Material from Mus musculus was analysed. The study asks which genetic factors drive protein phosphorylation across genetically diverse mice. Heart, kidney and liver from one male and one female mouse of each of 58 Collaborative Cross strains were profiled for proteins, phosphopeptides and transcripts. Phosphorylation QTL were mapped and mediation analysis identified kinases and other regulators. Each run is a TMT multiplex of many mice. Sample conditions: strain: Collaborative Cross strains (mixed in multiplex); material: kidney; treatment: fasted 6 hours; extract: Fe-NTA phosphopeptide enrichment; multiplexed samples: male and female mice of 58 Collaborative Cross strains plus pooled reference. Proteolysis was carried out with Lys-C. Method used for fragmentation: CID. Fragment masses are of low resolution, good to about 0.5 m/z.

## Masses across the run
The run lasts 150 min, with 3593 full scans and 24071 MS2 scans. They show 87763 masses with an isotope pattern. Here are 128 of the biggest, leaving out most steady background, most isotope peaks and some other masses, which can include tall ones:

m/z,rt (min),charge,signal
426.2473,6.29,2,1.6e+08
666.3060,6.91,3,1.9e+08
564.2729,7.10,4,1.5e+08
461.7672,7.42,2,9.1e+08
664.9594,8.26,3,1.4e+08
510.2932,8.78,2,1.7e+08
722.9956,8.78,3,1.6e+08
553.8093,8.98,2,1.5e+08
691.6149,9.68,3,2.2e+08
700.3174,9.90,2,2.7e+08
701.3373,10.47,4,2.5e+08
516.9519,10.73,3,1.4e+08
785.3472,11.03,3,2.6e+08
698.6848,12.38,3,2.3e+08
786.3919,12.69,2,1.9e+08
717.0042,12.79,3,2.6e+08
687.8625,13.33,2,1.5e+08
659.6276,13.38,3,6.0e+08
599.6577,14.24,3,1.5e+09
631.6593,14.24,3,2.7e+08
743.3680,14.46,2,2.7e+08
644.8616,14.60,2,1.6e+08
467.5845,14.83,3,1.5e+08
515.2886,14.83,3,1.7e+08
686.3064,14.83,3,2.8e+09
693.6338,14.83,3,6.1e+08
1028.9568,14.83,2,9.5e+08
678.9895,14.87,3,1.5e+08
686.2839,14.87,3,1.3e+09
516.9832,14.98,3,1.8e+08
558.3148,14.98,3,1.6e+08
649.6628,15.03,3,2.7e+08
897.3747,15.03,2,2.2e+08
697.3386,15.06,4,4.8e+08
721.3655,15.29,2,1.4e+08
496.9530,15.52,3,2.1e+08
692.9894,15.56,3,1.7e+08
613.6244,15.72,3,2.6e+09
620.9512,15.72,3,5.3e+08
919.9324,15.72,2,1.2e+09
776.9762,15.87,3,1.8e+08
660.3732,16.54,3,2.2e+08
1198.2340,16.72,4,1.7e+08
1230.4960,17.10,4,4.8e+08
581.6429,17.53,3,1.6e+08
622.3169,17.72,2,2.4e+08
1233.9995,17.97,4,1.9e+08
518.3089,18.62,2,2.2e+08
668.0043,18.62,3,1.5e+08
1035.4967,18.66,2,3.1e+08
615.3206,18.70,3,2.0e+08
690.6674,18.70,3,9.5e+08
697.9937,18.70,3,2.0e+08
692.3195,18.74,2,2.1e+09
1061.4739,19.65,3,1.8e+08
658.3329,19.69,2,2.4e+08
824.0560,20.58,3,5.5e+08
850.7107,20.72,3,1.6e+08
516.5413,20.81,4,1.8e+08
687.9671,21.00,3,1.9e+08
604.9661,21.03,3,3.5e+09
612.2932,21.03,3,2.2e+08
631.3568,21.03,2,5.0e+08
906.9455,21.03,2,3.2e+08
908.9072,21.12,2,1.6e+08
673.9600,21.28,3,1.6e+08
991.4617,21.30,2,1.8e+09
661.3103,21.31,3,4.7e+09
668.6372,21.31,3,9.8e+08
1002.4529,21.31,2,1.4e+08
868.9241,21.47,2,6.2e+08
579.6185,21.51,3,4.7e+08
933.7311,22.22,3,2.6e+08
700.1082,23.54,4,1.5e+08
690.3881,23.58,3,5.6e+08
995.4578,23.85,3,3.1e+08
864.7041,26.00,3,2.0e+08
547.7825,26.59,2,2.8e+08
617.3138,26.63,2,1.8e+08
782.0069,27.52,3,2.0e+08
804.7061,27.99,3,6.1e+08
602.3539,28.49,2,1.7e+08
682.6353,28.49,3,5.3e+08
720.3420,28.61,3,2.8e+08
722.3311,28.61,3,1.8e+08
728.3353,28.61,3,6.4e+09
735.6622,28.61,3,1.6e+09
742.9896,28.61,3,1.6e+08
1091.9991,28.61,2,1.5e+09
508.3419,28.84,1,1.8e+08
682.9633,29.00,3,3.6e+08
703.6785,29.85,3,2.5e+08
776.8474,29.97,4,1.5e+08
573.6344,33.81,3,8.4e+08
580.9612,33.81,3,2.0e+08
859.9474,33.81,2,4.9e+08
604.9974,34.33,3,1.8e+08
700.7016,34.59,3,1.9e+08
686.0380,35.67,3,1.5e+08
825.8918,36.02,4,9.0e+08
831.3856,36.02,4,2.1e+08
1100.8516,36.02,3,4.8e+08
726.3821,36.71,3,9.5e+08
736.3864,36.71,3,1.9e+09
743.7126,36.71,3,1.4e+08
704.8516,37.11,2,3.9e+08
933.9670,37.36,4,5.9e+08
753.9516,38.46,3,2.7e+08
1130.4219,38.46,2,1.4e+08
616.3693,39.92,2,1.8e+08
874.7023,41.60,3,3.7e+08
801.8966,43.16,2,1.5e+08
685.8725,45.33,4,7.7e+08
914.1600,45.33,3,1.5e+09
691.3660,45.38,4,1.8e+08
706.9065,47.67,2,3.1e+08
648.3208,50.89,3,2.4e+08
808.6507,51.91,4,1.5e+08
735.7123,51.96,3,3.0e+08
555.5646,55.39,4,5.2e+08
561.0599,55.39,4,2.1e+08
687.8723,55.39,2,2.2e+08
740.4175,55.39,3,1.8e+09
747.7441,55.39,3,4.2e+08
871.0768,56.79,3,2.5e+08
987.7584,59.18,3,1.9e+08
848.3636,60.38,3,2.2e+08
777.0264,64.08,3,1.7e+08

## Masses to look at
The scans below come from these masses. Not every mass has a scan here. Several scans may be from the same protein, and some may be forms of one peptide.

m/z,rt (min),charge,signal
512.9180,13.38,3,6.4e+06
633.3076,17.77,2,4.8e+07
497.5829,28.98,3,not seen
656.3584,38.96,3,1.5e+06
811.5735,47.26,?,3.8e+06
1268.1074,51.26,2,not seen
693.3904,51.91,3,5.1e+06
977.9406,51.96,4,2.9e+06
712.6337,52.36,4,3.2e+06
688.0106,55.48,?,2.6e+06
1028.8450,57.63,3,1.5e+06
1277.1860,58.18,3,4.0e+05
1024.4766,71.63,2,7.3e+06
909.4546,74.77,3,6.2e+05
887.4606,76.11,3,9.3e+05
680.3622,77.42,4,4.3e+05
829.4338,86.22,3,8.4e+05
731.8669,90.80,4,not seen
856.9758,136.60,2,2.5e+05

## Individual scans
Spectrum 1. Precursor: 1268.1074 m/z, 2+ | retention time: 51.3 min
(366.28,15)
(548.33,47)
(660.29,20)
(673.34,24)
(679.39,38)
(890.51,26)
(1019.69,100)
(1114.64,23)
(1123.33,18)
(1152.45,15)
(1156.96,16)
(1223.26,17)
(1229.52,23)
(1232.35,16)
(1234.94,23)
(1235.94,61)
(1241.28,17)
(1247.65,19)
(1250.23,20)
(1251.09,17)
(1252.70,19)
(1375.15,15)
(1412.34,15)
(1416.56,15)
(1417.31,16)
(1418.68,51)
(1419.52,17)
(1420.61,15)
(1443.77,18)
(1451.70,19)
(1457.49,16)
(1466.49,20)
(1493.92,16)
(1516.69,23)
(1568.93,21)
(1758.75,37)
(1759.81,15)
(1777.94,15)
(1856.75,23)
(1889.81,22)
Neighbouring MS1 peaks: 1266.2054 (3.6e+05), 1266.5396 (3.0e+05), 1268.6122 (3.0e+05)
Likeliest peptide: (+304.21)-EIITEEPS(+79.97)EEEADMPK(+304.21), confident
Source protein: Nucleolar RNA helicase 2 (Ddx21, Q9JIK5)
Interpreted peaks: 1019.69 = b6+, 1418.68 = y10-H3PO4+, 548.33 = y2+, 679.39 = y3+, 1758.75 = b13-H3PO4+, 890.51 = b5+, 1856.75 = b13+, 1516.69 = y10+, 1889.81 = b14-H3PO4+, 660.29 = b3+, 1252.70 = y8+, 1443.77 = b10-H3PO4+, 1123.33 = y7+, 1759.81 = b13-H3PO4+ 13C, 1777.94 = y13-H3PO4+

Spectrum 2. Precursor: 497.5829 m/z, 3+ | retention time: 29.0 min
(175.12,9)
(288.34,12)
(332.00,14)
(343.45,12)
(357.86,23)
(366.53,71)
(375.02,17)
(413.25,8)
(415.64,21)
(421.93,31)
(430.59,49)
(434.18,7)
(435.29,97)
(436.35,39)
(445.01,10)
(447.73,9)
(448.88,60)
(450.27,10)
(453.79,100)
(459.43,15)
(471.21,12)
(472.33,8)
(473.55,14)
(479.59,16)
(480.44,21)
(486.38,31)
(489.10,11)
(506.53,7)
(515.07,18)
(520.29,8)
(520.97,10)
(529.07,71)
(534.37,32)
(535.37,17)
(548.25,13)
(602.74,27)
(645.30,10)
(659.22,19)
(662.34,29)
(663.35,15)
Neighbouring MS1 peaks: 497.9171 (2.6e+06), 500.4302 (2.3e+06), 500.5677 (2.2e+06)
Likeliest peptide: (+304.21)-ENNS(+79.97)QVFLR, confident
Source protein: Organic solute transporter subunit beta (Slc51b, Q80WK2)
Interpreted peaks: 435.29 = y3+, 366.53 = b4-H3PO4++ or y6-H3PO4++, 529.07 = b6++ or y8++, 436.35 = y3+ 13C, 534.37 = y4+, 662.34 = b3+ or y5+, 602.74 = b7++, 415.64 = b4++ or y6++, 548.25 = b2+, 288.34 = y2+, 645.30 = b3-NH3+, 175.12 = y1+, 520.29 = a2+ or y8-H2O++, 434.18 = b1+

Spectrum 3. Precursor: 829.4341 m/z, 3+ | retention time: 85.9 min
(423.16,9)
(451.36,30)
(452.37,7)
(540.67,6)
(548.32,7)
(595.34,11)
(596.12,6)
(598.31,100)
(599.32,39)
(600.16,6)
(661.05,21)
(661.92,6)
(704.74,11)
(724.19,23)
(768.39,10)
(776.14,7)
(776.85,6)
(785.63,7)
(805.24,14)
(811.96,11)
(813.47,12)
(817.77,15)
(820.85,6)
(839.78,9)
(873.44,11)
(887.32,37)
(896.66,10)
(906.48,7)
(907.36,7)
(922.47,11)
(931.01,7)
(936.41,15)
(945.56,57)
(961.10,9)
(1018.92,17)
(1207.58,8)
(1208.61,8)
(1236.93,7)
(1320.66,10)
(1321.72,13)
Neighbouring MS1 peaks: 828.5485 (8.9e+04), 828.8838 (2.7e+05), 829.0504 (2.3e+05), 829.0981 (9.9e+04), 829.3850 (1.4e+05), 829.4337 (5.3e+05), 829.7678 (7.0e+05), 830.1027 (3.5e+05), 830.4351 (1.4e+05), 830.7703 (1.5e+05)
Likeliest peptide: (+304.21)-MLENQSSLLSGSS(+79.97)GIFK(+304.21), tentative; or (+304.21)-MLENQSSLLSGS(+79.97)SGIFK(+304.21), doubtful; or (+304.21)-MLENQSSLLS(+79.97)GSSGIFK(+304.21), doubtful
Source protein: Monocarboxylate transporter 10 (Slc16a10, Q3U9N9)
Interpreted peaks, assuming the first: 598.31 = y2+, 599.32 = y2+ 13C, 451.36 = y1+, 661.05 = b9++, 1018.92 = b16++, 936.41 = b15-H2O++ or b15-NH3++, 704.74 = b10++, 595.34 = b8-H2O++, 1320.66 = b9+, 768.39 = y4+, 1207.58 = b8+, 452.37 = y1+ 13C, 776.85 = b12++

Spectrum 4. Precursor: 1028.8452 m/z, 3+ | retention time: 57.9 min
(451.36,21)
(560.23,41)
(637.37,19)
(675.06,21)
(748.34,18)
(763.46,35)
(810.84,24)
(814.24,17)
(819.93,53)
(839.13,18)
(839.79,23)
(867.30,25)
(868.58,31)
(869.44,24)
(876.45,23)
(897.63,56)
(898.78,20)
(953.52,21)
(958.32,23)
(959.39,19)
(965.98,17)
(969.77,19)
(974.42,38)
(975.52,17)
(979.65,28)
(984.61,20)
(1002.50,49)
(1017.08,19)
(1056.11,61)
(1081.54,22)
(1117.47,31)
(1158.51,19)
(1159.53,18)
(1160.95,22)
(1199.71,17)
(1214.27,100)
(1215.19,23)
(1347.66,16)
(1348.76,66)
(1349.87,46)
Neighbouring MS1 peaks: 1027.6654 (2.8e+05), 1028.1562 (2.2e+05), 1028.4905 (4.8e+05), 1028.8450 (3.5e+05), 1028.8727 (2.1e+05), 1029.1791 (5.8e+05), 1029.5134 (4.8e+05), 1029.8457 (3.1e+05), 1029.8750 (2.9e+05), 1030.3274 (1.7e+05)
Likeliest peptide: (+304.21)-QSS(+79.97)TADAPEAQHEPGITITEWK(+304.21), doubtful; or (+304.21)-QS(+79.97)STADAPEAQHEPGITITEWK(+304.21), doubtful; or (+304.21)-QSST(+79.97)ADAPEAQHEPGITITEWK(+304.21), doubtful
Source protein: Phosphorylase b kinase regulatory subunit beta (Phkb, Q7TSH2)
Interpreted peaks, assuming the first: 1348.76 = y9+, 1056.11 = y16++, 819.93 = b13-H3PO4++, 1002.50 = b16++, 1349.87 = y9+ 13C, 974.42 = b6+, 868.58 = b14-H3PO4++, 867.30 = y4+, 876.45 = b6-H3PO4+, 1081.54 = y6+, 675.06 = y9++ or y15-H2O+++, 953.52 = b16-H3PO4++, 451.36 = y1+, 637.37 = y2+, 748.34 = y3-H2O+, 975.52 = b6+ 13C, 1199.71 = y19++

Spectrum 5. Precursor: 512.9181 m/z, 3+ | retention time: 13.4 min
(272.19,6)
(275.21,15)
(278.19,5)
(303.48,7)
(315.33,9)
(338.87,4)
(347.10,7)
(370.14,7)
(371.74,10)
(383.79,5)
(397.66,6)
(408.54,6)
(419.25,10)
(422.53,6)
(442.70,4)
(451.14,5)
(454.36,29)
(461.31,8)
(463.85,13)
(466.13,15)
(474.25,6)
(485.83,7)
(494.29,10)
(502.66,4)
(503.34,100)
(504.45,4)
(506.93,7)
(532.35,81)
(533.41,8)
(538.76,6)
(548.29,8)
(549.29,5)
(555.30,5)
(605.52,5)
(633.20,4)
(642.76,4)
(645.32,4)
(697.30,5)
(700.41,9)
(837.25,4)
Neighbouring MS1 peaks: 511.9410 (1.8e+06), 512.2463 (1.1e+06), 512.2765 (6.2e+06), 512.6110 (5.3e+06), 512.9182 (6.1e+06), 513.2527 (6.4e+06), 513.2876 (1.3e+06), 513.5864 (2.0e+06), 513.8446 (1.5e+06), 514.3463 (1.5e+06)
Likeliest peptide: (+304.21)-GVAPADS(+79.97)PDAPR, leaning
Interpreted peaks: 503.34 = y9++, 532.35 = b3+, 454.36 = y9-H3PO4++, 419.25 = y7++, 494.29 = y9-H2O++, 315.33 = b4++, 700.41 = b5+, 461.31 = b2+, 533.41 = b3+ 13C, 370.14 = y7-H3PO4++, 272.19 = y2+, 538.76 = y10++, 555.30 = y5+, 837.25 = y7+, 442.70 = b7-H3PO4++

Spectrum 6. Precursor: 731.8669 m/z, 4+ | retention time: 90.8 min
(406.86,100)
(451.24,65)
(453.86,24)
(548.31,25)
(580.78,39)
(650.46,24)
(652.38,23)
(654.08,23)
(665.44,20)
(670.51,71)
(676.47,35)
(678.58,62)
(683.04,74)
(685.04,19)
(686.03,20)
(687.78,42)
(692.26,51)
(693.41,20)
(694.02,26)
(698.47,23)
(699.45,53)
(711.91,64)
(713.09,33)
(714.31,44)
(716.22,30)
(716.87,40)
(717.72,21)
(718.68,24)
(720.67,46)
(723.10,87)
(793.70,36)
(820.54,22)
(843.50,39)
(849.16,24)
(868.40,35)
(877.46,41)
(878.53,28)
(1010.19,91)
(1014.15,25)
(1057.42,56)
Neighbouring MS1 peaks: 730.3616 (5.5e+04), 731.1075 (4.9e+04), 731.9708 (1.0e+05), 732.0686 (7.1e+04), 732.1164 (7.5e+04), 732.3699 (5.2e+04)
Likeliest peptide: (+304.21)-IDFSTPFQVEEVDDVSPS(+79.97)PK(+304.21), leaning
Source protein: Synemin (Synm, Q70IV5), if the peptide is right
Interpreted peaks: 406.86 = y4++, 451.24 = y1+, 1057.42 = b16++, 793.70 = y11++, 868.40 = b5+, 548.31 = y2+, 849.16 = b12++, 698.47 = y3-NH3+, 652.38 = a3+

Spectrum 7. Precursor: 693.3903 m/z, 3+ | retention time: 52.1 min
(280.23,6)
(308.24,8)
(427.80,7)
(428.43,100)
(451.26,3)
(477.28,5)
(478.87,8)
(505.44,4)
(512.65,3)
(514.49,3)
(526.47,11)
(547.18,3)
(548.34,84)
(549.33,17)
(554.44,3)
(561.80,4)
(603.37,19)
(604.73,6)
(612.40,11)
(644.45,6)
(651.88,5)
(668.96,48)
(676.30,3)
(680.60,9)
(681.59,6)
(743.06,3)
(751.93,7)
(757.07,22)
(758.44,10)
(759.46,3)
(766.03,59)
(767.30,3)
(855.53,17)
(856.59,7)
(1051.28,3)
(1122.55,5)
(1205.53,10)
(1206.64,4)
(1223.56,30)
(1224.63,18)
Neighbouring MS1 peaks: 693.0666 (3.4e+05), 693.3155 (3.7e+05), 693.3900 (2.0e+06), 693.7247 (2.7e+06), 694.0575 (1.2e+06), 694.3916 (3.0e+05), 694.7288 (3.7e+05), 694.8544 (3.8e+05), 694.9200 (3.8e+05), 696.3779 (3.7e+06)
Likeliest peptide: (+304.21)-SQT(+79.97)PPGVATPPIPK(+304.21), leaning; or (+304.21)-S(+79.97)QTPPGVATPPIPK(+304.21), doubtful
Source protein: Mediator of RNA polymerase II transcription subunit 1 (Med1, Q925J9)
Interpreted peaks, assuming the first: 428.43 = y5++, 548.34 = y2+, 766.03 = b12++, 1223.56 = b9+, 757.07 = b12-H2O++, 603.37 = b3-H3PO4+ or b9-H2O++, 1224.63 = b9+ 13C, 549.33 = y2+ 13C, 855.53 = y5+, 612.40 = b9++, 526.47 = b7++, 758.44 = y4+, 1205.53 = b9-H2O+, 680.60 = y11-H2O++, 478.87 = y6++, 856.59 = y5+ 13C, 644.45 = y3-NH3+, 477.28 = b7-H3PO4++, 651.88 = b10-H2O++, 1122.55 = b8+, 561.80 = b8++, 1206.64 = b9-H2O+ 13C, 505.44 = y7-H2O++, 451.26 = y1+, 759.46 = y4+ 13C, 512.65 = b8-H3PO4++, 514.49 = y7++

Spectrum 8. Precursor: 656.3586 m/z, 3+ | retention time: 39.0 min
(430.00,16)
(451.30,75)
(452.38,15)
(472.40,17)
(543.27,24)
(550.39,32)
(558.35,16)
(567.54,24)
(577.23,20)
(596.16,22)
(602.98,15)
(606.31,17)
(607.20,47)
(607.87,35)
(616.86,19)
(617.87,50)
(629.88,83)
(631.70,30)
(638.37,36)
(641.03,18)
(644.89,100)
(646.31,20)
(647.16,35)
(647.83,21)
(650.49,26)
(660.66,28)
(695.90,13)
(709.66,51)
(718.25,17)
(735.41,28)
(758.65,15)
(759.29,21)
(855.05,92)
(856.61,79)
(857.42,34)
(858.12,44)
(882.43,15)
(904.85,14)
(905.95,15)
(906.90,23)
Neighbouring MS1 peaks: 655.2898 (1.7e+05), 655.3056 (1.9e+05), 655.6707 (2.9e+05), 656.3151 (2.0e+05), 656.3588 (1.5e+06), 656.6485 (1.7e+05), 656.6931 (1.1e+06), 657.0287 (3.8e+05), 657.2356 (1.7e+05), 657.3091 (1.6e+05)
Likeliest peptide: (+304.21)-TRS(+79.97)EINFGQVK(+304.21), leaning; or (+304.21)-T(+79.97)RSEINFGQVK(+304.21), doubtful
Source protein: Mitogen-activated protein kinase kinase kinase kinase 3 (Map4k3, Q99JP0)
Interpreted peaks, assuming the first: 451.30 = y1+, 709.66 = b9++ or b10-H3PO4++, 550.39 = y2+, 735.41 = y4+, 650.49 = p-H2O+++, 543.27 = b6++, 759.29 = b10++, 616.86 = b7++, 430.00 = b4++, 452.38 = y1+ 13C, 882.43 = y5+

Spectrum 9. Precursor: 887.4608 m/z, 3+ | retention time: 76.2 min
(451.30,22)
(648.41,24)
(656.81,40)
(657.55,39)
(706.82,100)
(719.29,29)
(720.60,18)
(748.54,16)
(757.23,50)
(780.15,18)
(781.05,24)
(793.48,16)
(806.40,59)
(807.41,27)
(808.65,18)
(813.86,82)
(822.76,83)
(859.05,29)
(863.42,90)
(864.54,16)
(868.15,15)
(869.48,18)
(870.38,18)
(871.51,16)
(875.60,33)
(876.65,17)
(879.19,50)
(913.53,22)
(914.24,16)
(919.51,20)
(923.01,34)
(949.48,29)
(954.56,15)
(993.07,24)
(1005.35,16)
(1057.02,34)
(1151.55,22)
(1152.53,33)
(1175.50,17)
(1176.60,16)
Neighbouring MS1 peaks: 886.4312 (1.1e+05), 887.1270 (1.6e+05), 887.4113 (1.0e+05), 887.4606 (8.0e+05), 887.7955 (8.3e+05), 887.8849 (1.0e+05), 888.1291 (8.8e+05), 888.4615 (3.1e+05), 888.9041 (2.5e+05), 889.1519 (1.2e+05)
Likeliest peptide: (+304.21)-DYPLPDVAHVTMLSAS(+79.97)QK(+304.21), tentative; or (+304.21)-DYPLPDVAHVTMLS(+79.97)ASQK(+304.21), tentative
Source protein: Cytochrome c oxidase subunit 4 isoform 1, mitochondrial (Cox4i1, P19783)
Interpreted peaks, assuming the first: 706.82 = b10++, 822.76 = b12++, 806.40 = y5-H3PO4+, 757.23 = b11++, 879.19 = b13++, 656.81 = b9++, 1057.02 = b17-H3PO4++, 719.29 = y4-H3PO4+, 807.41 = y5-H3PO4+ 13C, 648.41 = y3-H3PO4+, 913.53 = b14-H2O++, 1151.55 = y8-H3PO4+, 451.30 = y1+, 919.51 = y6-H3PO4+, 1175.50 = b8+, 1005.35 = b6+, 793.48 = b4+

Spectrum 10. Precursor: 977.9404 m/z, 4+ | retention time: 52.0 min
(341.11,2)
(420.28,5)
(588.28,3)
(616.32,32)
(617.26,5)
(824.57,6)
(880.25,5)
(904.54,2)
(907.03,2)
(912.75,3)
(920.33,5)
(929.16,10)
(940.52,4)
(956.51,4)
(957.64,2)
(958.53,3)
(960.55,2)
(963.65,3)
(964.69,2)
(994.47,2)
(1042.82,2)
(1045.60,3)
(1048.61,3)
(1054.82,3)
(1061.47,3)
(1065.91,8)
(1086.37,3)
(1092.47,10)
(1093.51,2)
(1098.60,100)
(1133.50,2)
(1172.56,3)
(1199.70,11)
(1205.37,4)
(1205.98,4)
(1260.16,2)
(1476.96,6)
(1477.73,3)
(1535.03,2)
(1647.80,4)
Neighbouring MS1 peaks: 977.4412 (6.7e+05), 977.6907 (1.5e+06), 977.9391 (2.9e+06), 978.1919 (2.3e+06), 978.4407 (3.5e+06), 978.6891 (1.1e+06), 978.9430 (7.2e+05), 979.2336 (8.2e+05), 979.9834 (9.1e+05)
Likeliest peptide: (+304.21)-DPVPQDPT(+79.97)PQNLAC(+57.02)HHSQESLTSQESEDTYL at M+1, tentative; or (+304.21)-DPVPQDPTPQNLAC(+57.02)HHS(+79.97)QESLTSQESEDTYL at M+1, doubtful; or (+304.21)-DPVPQDPTPQNLAC(+57.02)HHSQES(+79.97)LTSQESEDTYL at M+1, doubtful
Source protein: TBC1 domain family member 10A (Tbc1d10a, P58802), if the peptide is right
Interpreted peaks, assuming the first: 1098.60 = y28+++ or y29-H3PO4+++, 616.32 = b3+, 1092.47 = y28-H2O+++ or y28-NH3+++, 1065.91 = y27+++, 824.57 = b5-NH3+, 1476.96 = y25++, 617.26 = b3+ 13C, 420.28 = b1+, 880.25 = b21-H3PO4+++, 956.51 = b6+, 1205.37 = b29+++, 1172.56 = y10+, 588.28 = a3+, 957.64 = b6+ 13C

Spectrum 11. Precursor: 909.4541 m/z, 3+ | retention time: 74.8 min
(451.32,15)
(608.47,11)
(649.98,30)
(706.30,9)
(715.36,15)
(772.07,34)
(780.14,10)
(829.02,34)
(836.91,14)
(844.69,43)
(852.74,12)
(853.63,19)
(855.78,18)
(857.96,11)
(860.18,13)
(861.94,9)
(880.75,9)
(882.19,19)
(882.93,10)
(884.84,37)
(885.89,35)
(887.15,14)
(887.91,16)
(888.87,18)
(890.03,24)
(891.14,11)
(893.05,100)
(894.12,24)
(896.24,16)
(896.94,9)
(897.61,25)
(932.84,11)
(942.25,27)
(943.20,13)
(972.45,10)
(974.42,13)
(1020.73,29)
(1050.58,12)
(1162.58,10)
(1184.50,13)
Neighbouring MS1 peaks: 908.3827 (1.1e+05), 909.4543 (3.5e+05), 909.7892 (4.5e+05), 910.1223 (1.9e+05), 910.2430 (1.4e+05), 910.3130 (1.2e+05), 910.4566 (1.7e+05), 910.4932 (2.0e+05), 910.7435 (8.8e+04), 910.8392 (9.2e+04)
Likeliest peptide: (+304.21)-QGAIYHGLATLLNQPS(+79.97)PM(+15.99)MQR, tentative; or (+304.21)-QGAIYHGLATLLNQPS(+79.97)PMM(+15.99)QR, doubtful
Source protein: Afadin (Afdn, Q9QZQ1)
Interpreted peaks, assuming the first: 893.05 = b14++, 829.02 = b13++, 772.07 = b12++, 942.25 = y7+, 715.36 = b11++, 1184.50 = y9+, 943.20 = y7+ 13C, 974.42 = b6+, 608.47 = b9++, 972.45 = y8-H3PO4+, 706.30 = y11++ or b11-H2O++

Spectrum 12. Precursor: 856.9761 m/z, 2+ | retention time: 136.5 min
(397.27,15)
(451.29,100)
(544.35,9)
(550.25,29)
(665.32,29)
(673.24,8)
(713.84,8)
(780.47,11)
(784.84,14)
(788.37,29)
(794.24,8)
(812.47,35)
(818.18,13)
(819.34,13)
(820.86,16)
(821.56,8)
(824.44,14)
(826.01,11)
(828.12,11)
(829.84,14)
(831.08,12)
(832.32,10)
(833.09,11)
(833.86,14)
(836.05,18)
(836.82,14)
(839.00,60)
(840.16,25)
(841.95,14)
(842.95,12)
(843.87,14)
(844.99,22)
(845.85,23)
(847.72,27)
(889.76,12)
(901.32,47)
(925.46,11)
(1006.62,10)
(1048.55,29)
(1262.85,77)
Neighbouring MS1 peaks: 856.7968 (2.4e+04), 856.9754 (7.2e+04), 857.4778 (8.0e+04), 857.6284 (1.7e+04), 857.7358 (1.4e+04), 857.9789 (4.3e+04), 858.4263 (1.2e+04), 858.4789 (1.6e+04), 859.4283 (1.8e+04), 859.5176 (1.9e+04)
Likeliest peptide: (+42.01)-AGILFEDIFDVK(+304.21), confident
Source protein: DNA-directed RNA polymerases I, II, and III subunit RPABC3 (Polr2h, Q923G2)
Interpreted peaks: 451.29 = y1+, 901.32 = b8+, 812.47 = y4+, 665.32 = y3+, 788.37 = b7+, 1048.55 = b9+, 550.25 = y2+, 397.27 = b4+, 925.46 = y5+, 544.35 = b5+, 673.24 = b6+

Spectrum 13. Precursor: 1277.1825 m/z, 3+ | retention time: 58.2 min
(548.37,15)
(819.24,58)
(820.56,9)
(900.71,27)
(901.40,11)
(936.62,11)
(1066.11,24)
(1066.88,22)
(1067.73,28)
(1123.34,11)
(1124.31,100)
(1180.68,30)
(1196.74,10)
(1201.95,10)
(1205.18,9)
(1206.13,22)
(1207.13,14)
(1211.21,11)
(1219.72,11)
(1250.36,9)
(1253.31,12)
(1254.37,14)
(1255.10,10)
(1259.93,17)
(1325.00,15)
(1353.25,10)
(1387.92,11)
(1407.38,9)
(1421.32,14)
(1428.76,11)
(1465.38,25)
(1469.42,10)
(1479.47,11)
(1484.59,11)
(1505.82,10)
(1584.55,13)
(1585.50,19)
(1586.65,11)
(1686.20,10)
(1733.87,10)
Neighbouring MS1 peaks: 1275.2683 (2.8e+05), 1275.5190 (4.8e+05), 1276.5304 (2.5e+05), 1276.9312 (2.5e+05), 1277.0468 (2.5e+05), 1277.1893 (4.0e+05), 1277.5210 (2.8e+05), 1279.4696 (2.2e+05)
Likeliest peptide: (+42.01)-S(+79.97)YPADDYESEAAYDPYAYPGDYDMHTGDPK(+304.21), doubtful; or (+42.01)-SYPADDYES(+79.97)EAAYDPYAYPGDYDMHTGDPK(+304.21), doubtful; or (+42.01)-SYPADDY(+79.97)ESEAAYDPYAYPGDYDMHTGDPK(+304.21), doubtful; or (+42.01)-SY(+79.97)PADDYESEAAYDPYAYPGDYDMHTGDPK(+304.21), doubtful
Source protein: Eukaryotic translation initiation factor 3 subunit L (Eif3l, Q8QZY1), if the peptide is right
Interpreted peaks, assuming the first: 819.24 = y12++, 900.71 = y13++, 1066.11 = y16++, 548.37 = y2+, 1421.32 = b12+, 1584.55 = b13+, 1123.34 = y17++, 1387.92 = b24-H3PO4++, 1205.18 = y18++

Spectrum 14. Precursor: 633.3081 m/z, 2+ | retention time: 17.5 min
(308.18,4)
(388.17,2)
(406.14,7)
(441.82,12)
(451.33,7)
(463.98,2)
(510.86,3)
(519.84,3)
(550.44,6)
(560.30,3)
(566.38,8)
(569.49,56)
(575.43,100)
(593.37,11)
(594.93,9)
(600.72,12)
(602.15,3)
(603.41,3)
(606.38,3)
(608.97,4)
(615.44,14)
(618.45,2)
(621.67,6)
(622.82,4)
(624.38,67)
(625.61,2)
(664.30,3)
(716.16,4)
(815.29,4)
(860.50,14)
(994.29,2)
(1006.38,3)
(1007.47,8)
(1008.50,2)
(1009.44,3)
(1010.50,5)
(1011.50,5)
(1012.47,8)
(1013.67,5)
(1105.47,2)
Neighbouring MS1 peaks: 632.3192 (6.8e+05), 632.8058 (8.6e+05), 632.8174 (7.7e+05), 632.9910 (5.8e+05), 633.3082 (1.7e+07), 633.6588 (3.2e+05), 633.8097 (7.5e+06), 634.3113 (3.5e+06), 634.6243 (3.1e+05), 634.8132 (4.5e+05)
Likeliest peptide: unidentified

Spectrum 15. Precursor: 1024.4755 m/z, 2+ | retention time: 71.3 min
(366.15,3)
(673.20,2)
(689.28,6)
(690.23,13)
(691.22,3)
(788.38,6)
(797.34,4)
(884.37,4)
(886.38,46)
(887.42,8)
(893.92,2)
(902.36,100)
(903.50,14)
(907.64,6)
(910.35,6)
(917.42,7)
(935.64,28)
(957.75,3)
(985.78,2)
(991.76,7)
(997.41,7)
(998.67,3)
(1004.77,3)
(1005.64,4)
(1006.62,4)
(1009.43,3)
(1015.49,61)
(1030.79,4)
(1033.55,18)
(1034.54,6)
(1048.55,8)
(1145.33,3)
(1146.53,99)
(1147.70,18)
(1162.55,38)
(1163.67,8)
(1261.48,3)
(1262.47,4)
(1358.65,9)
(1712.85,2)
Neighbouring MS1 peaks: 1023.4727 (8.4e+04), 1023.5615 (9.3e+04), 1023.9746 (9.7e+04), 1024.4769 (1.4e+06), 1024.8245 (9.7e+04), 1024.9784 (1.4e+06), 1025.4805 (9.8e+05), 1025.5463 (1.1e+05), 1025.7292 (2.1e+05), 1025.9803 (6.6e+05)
Likeliest peptide: (+304.21)-DS(+79.97)SLVFLPDPQETES, tentative; or (+304.21)-DSS(+79.97)LVFLPDPQETES, tentative
Source protein: Organic solute transporter subunit beta (Slc51b, Q80WK2)
Interpreted peaks, assuming the first: 902.36 = y8+, 1146.53 = b7+, 886.38 = b5+, 1162.55 = y10+, 935.64 = b6-H3PO4+, 1147.70 = b7+ 13C, 1033.55 = b6+, 903.50 = y8+ 13C, 690.23 = y6+, 1358.65 = b9+, 1163.67 = y10+ 13C, 1048.55 = b7-H3PO4+, 887.42 = b5+ 13C, 997.41 = y9-H2O+, 1034.54 = b6+ 13C, 689.28 = b4-H3PO4+, 884.37 = y8-H2O+, 1261.48 = y11+, 691.22 = y6+ 13C, 673.20 = y6-NH3+, 1712.85 = b12+

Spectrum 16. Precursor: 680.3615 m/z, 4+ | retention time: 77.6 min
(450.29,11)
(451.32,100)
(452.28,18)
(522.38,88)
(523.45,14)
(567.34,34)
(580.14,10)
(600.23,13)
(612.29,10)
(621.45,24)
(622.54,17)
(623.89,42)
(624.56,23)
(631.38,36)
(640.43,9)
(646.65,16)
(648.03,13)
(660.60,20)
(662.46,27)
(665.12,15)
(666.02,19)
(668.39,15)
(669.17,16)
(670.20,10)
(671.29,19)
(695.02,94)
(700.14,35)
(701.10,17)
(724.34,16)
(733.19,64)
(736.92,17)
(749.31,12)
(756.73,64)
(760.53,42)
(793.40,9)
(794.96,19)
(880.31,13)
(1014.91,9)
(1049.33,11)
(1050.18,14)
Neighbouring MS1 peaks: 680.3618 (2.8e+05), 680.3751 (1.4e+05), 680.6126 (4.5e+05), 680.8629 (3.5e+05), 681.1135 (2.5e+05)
Likeliest peptide: (+304.21)-GAILSEEELAAMS(+79.97)PTAAAVAK(+304.21), leaning; or (+304.21)-GAILSEEELAAMSPT(+79.97)AAAVAK(+304.21), doubtful
Source protein: Nucleoprotein TPR (Tpr, F6ZDS4)
Interpreted peaks, assuming the first: 451.32 = y1+, 695.02 = b11++, 522.38 = y2+, 760.53 = b12++, 621.45 = y3+, 666.02 = y10++, 794.96 = b13-H3PO4++, 452.28 = y1+ 13C, 736.92 = y12++, 523.45 = y2+ 13C, 793.40 = y13++

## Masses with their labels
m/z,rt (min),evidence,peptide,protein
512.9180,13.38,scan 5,(+304.21)-GVAPADS(+79.97)PDAPR (uncertain),-
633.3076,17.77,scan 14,unknown,-
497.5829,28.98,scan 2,(+304.21)-ENNS(+79.97)QVFLR,Slc51b
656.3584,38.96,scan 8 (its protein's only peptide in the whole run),(+304.21)-TRS(+79.97)EINFGQVK(+304.21) (site uncertain),Map4k3 (rests on one peptide)
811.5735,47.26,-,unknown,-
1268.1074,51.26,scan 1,(+304.21)-EIITEEPS(+79.97)EEEADMPK(+304.21),Ddx21
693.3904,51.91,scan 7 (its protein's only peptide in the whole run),(+304.21)-SQT(+79.97)PPGVATPPIPK(+304.21) (site uncertain),Med1 (rests on one peptide)
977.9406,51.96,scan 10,(+304.21)-DPVPQDPT(+79.97)PQNLAC(+57.02)HHSQESLTSQESEDTYL at M+1 (uncertain),"Tbc1d10a, if the peptide is right"
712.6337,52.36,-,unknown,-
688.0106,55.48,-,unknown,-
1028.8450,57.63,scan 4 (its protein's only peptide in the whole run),(+304.21)-QSS(+79.97)TADAPEAQHEPGITITEWK(+304.21) (site uncertain),Phkb (rests on one peptide)
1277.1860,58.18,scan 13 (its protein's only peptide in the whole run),(+42.01)-S(+79.97)YPADDYESEAAYDPYAYPGDYDMHTGDPK(+304.21) (only a guess),"Eif3l, if the peptide is right (rests on one peptide)"
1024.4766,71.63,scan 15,(+304.21)-DS(+79.97)SLVFLPDPQETES (site uncertain),Slc51b
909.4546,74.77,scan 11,(+304.21)-QGAIYHGLATLLNQPS(+79.97)PM(+15.99)MQR (site uncertain),Afdn
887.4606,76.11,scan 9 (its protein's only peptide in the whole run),(+304.21)-DYPLPDVAHVTMLSAS(+79.97)QK(+304.21) (site uncertain),Cox4i1 (rests on one peptide)
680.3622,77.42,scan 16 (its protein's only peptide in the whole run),(+304.21)-GAILSEEELAAMS(+79.97)PTAAAVAK(+304.21) (site uncertain),Tpr (rests on one peptide)
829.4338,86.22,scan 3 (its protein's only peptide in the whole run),(+304.21)-MLENQSSLLSGSS(+79.97)GIFK(+304.21) (site uncertain),Slc16a10 (rests on one peptide)
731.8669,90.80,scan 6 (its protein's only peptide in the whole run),(+304.21)-IDFSTPFQVEEVDDVSPS(+79.97)PK(+304.21) (uncertain),"Synm, if the peptide is right (rests on one peptide)"
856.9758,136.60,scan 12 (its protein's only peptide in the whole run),(+42.01)-AGILFEDIFDVK(+304.21),Polr2h (rests on one peptide)

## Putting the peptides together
- Scans 2 and 15: 2 peptides of Organic solute transporter subunit beta (Slc51b, Q80WK2). These scans cover residues 85-93 and 114-128 of its 128 residues.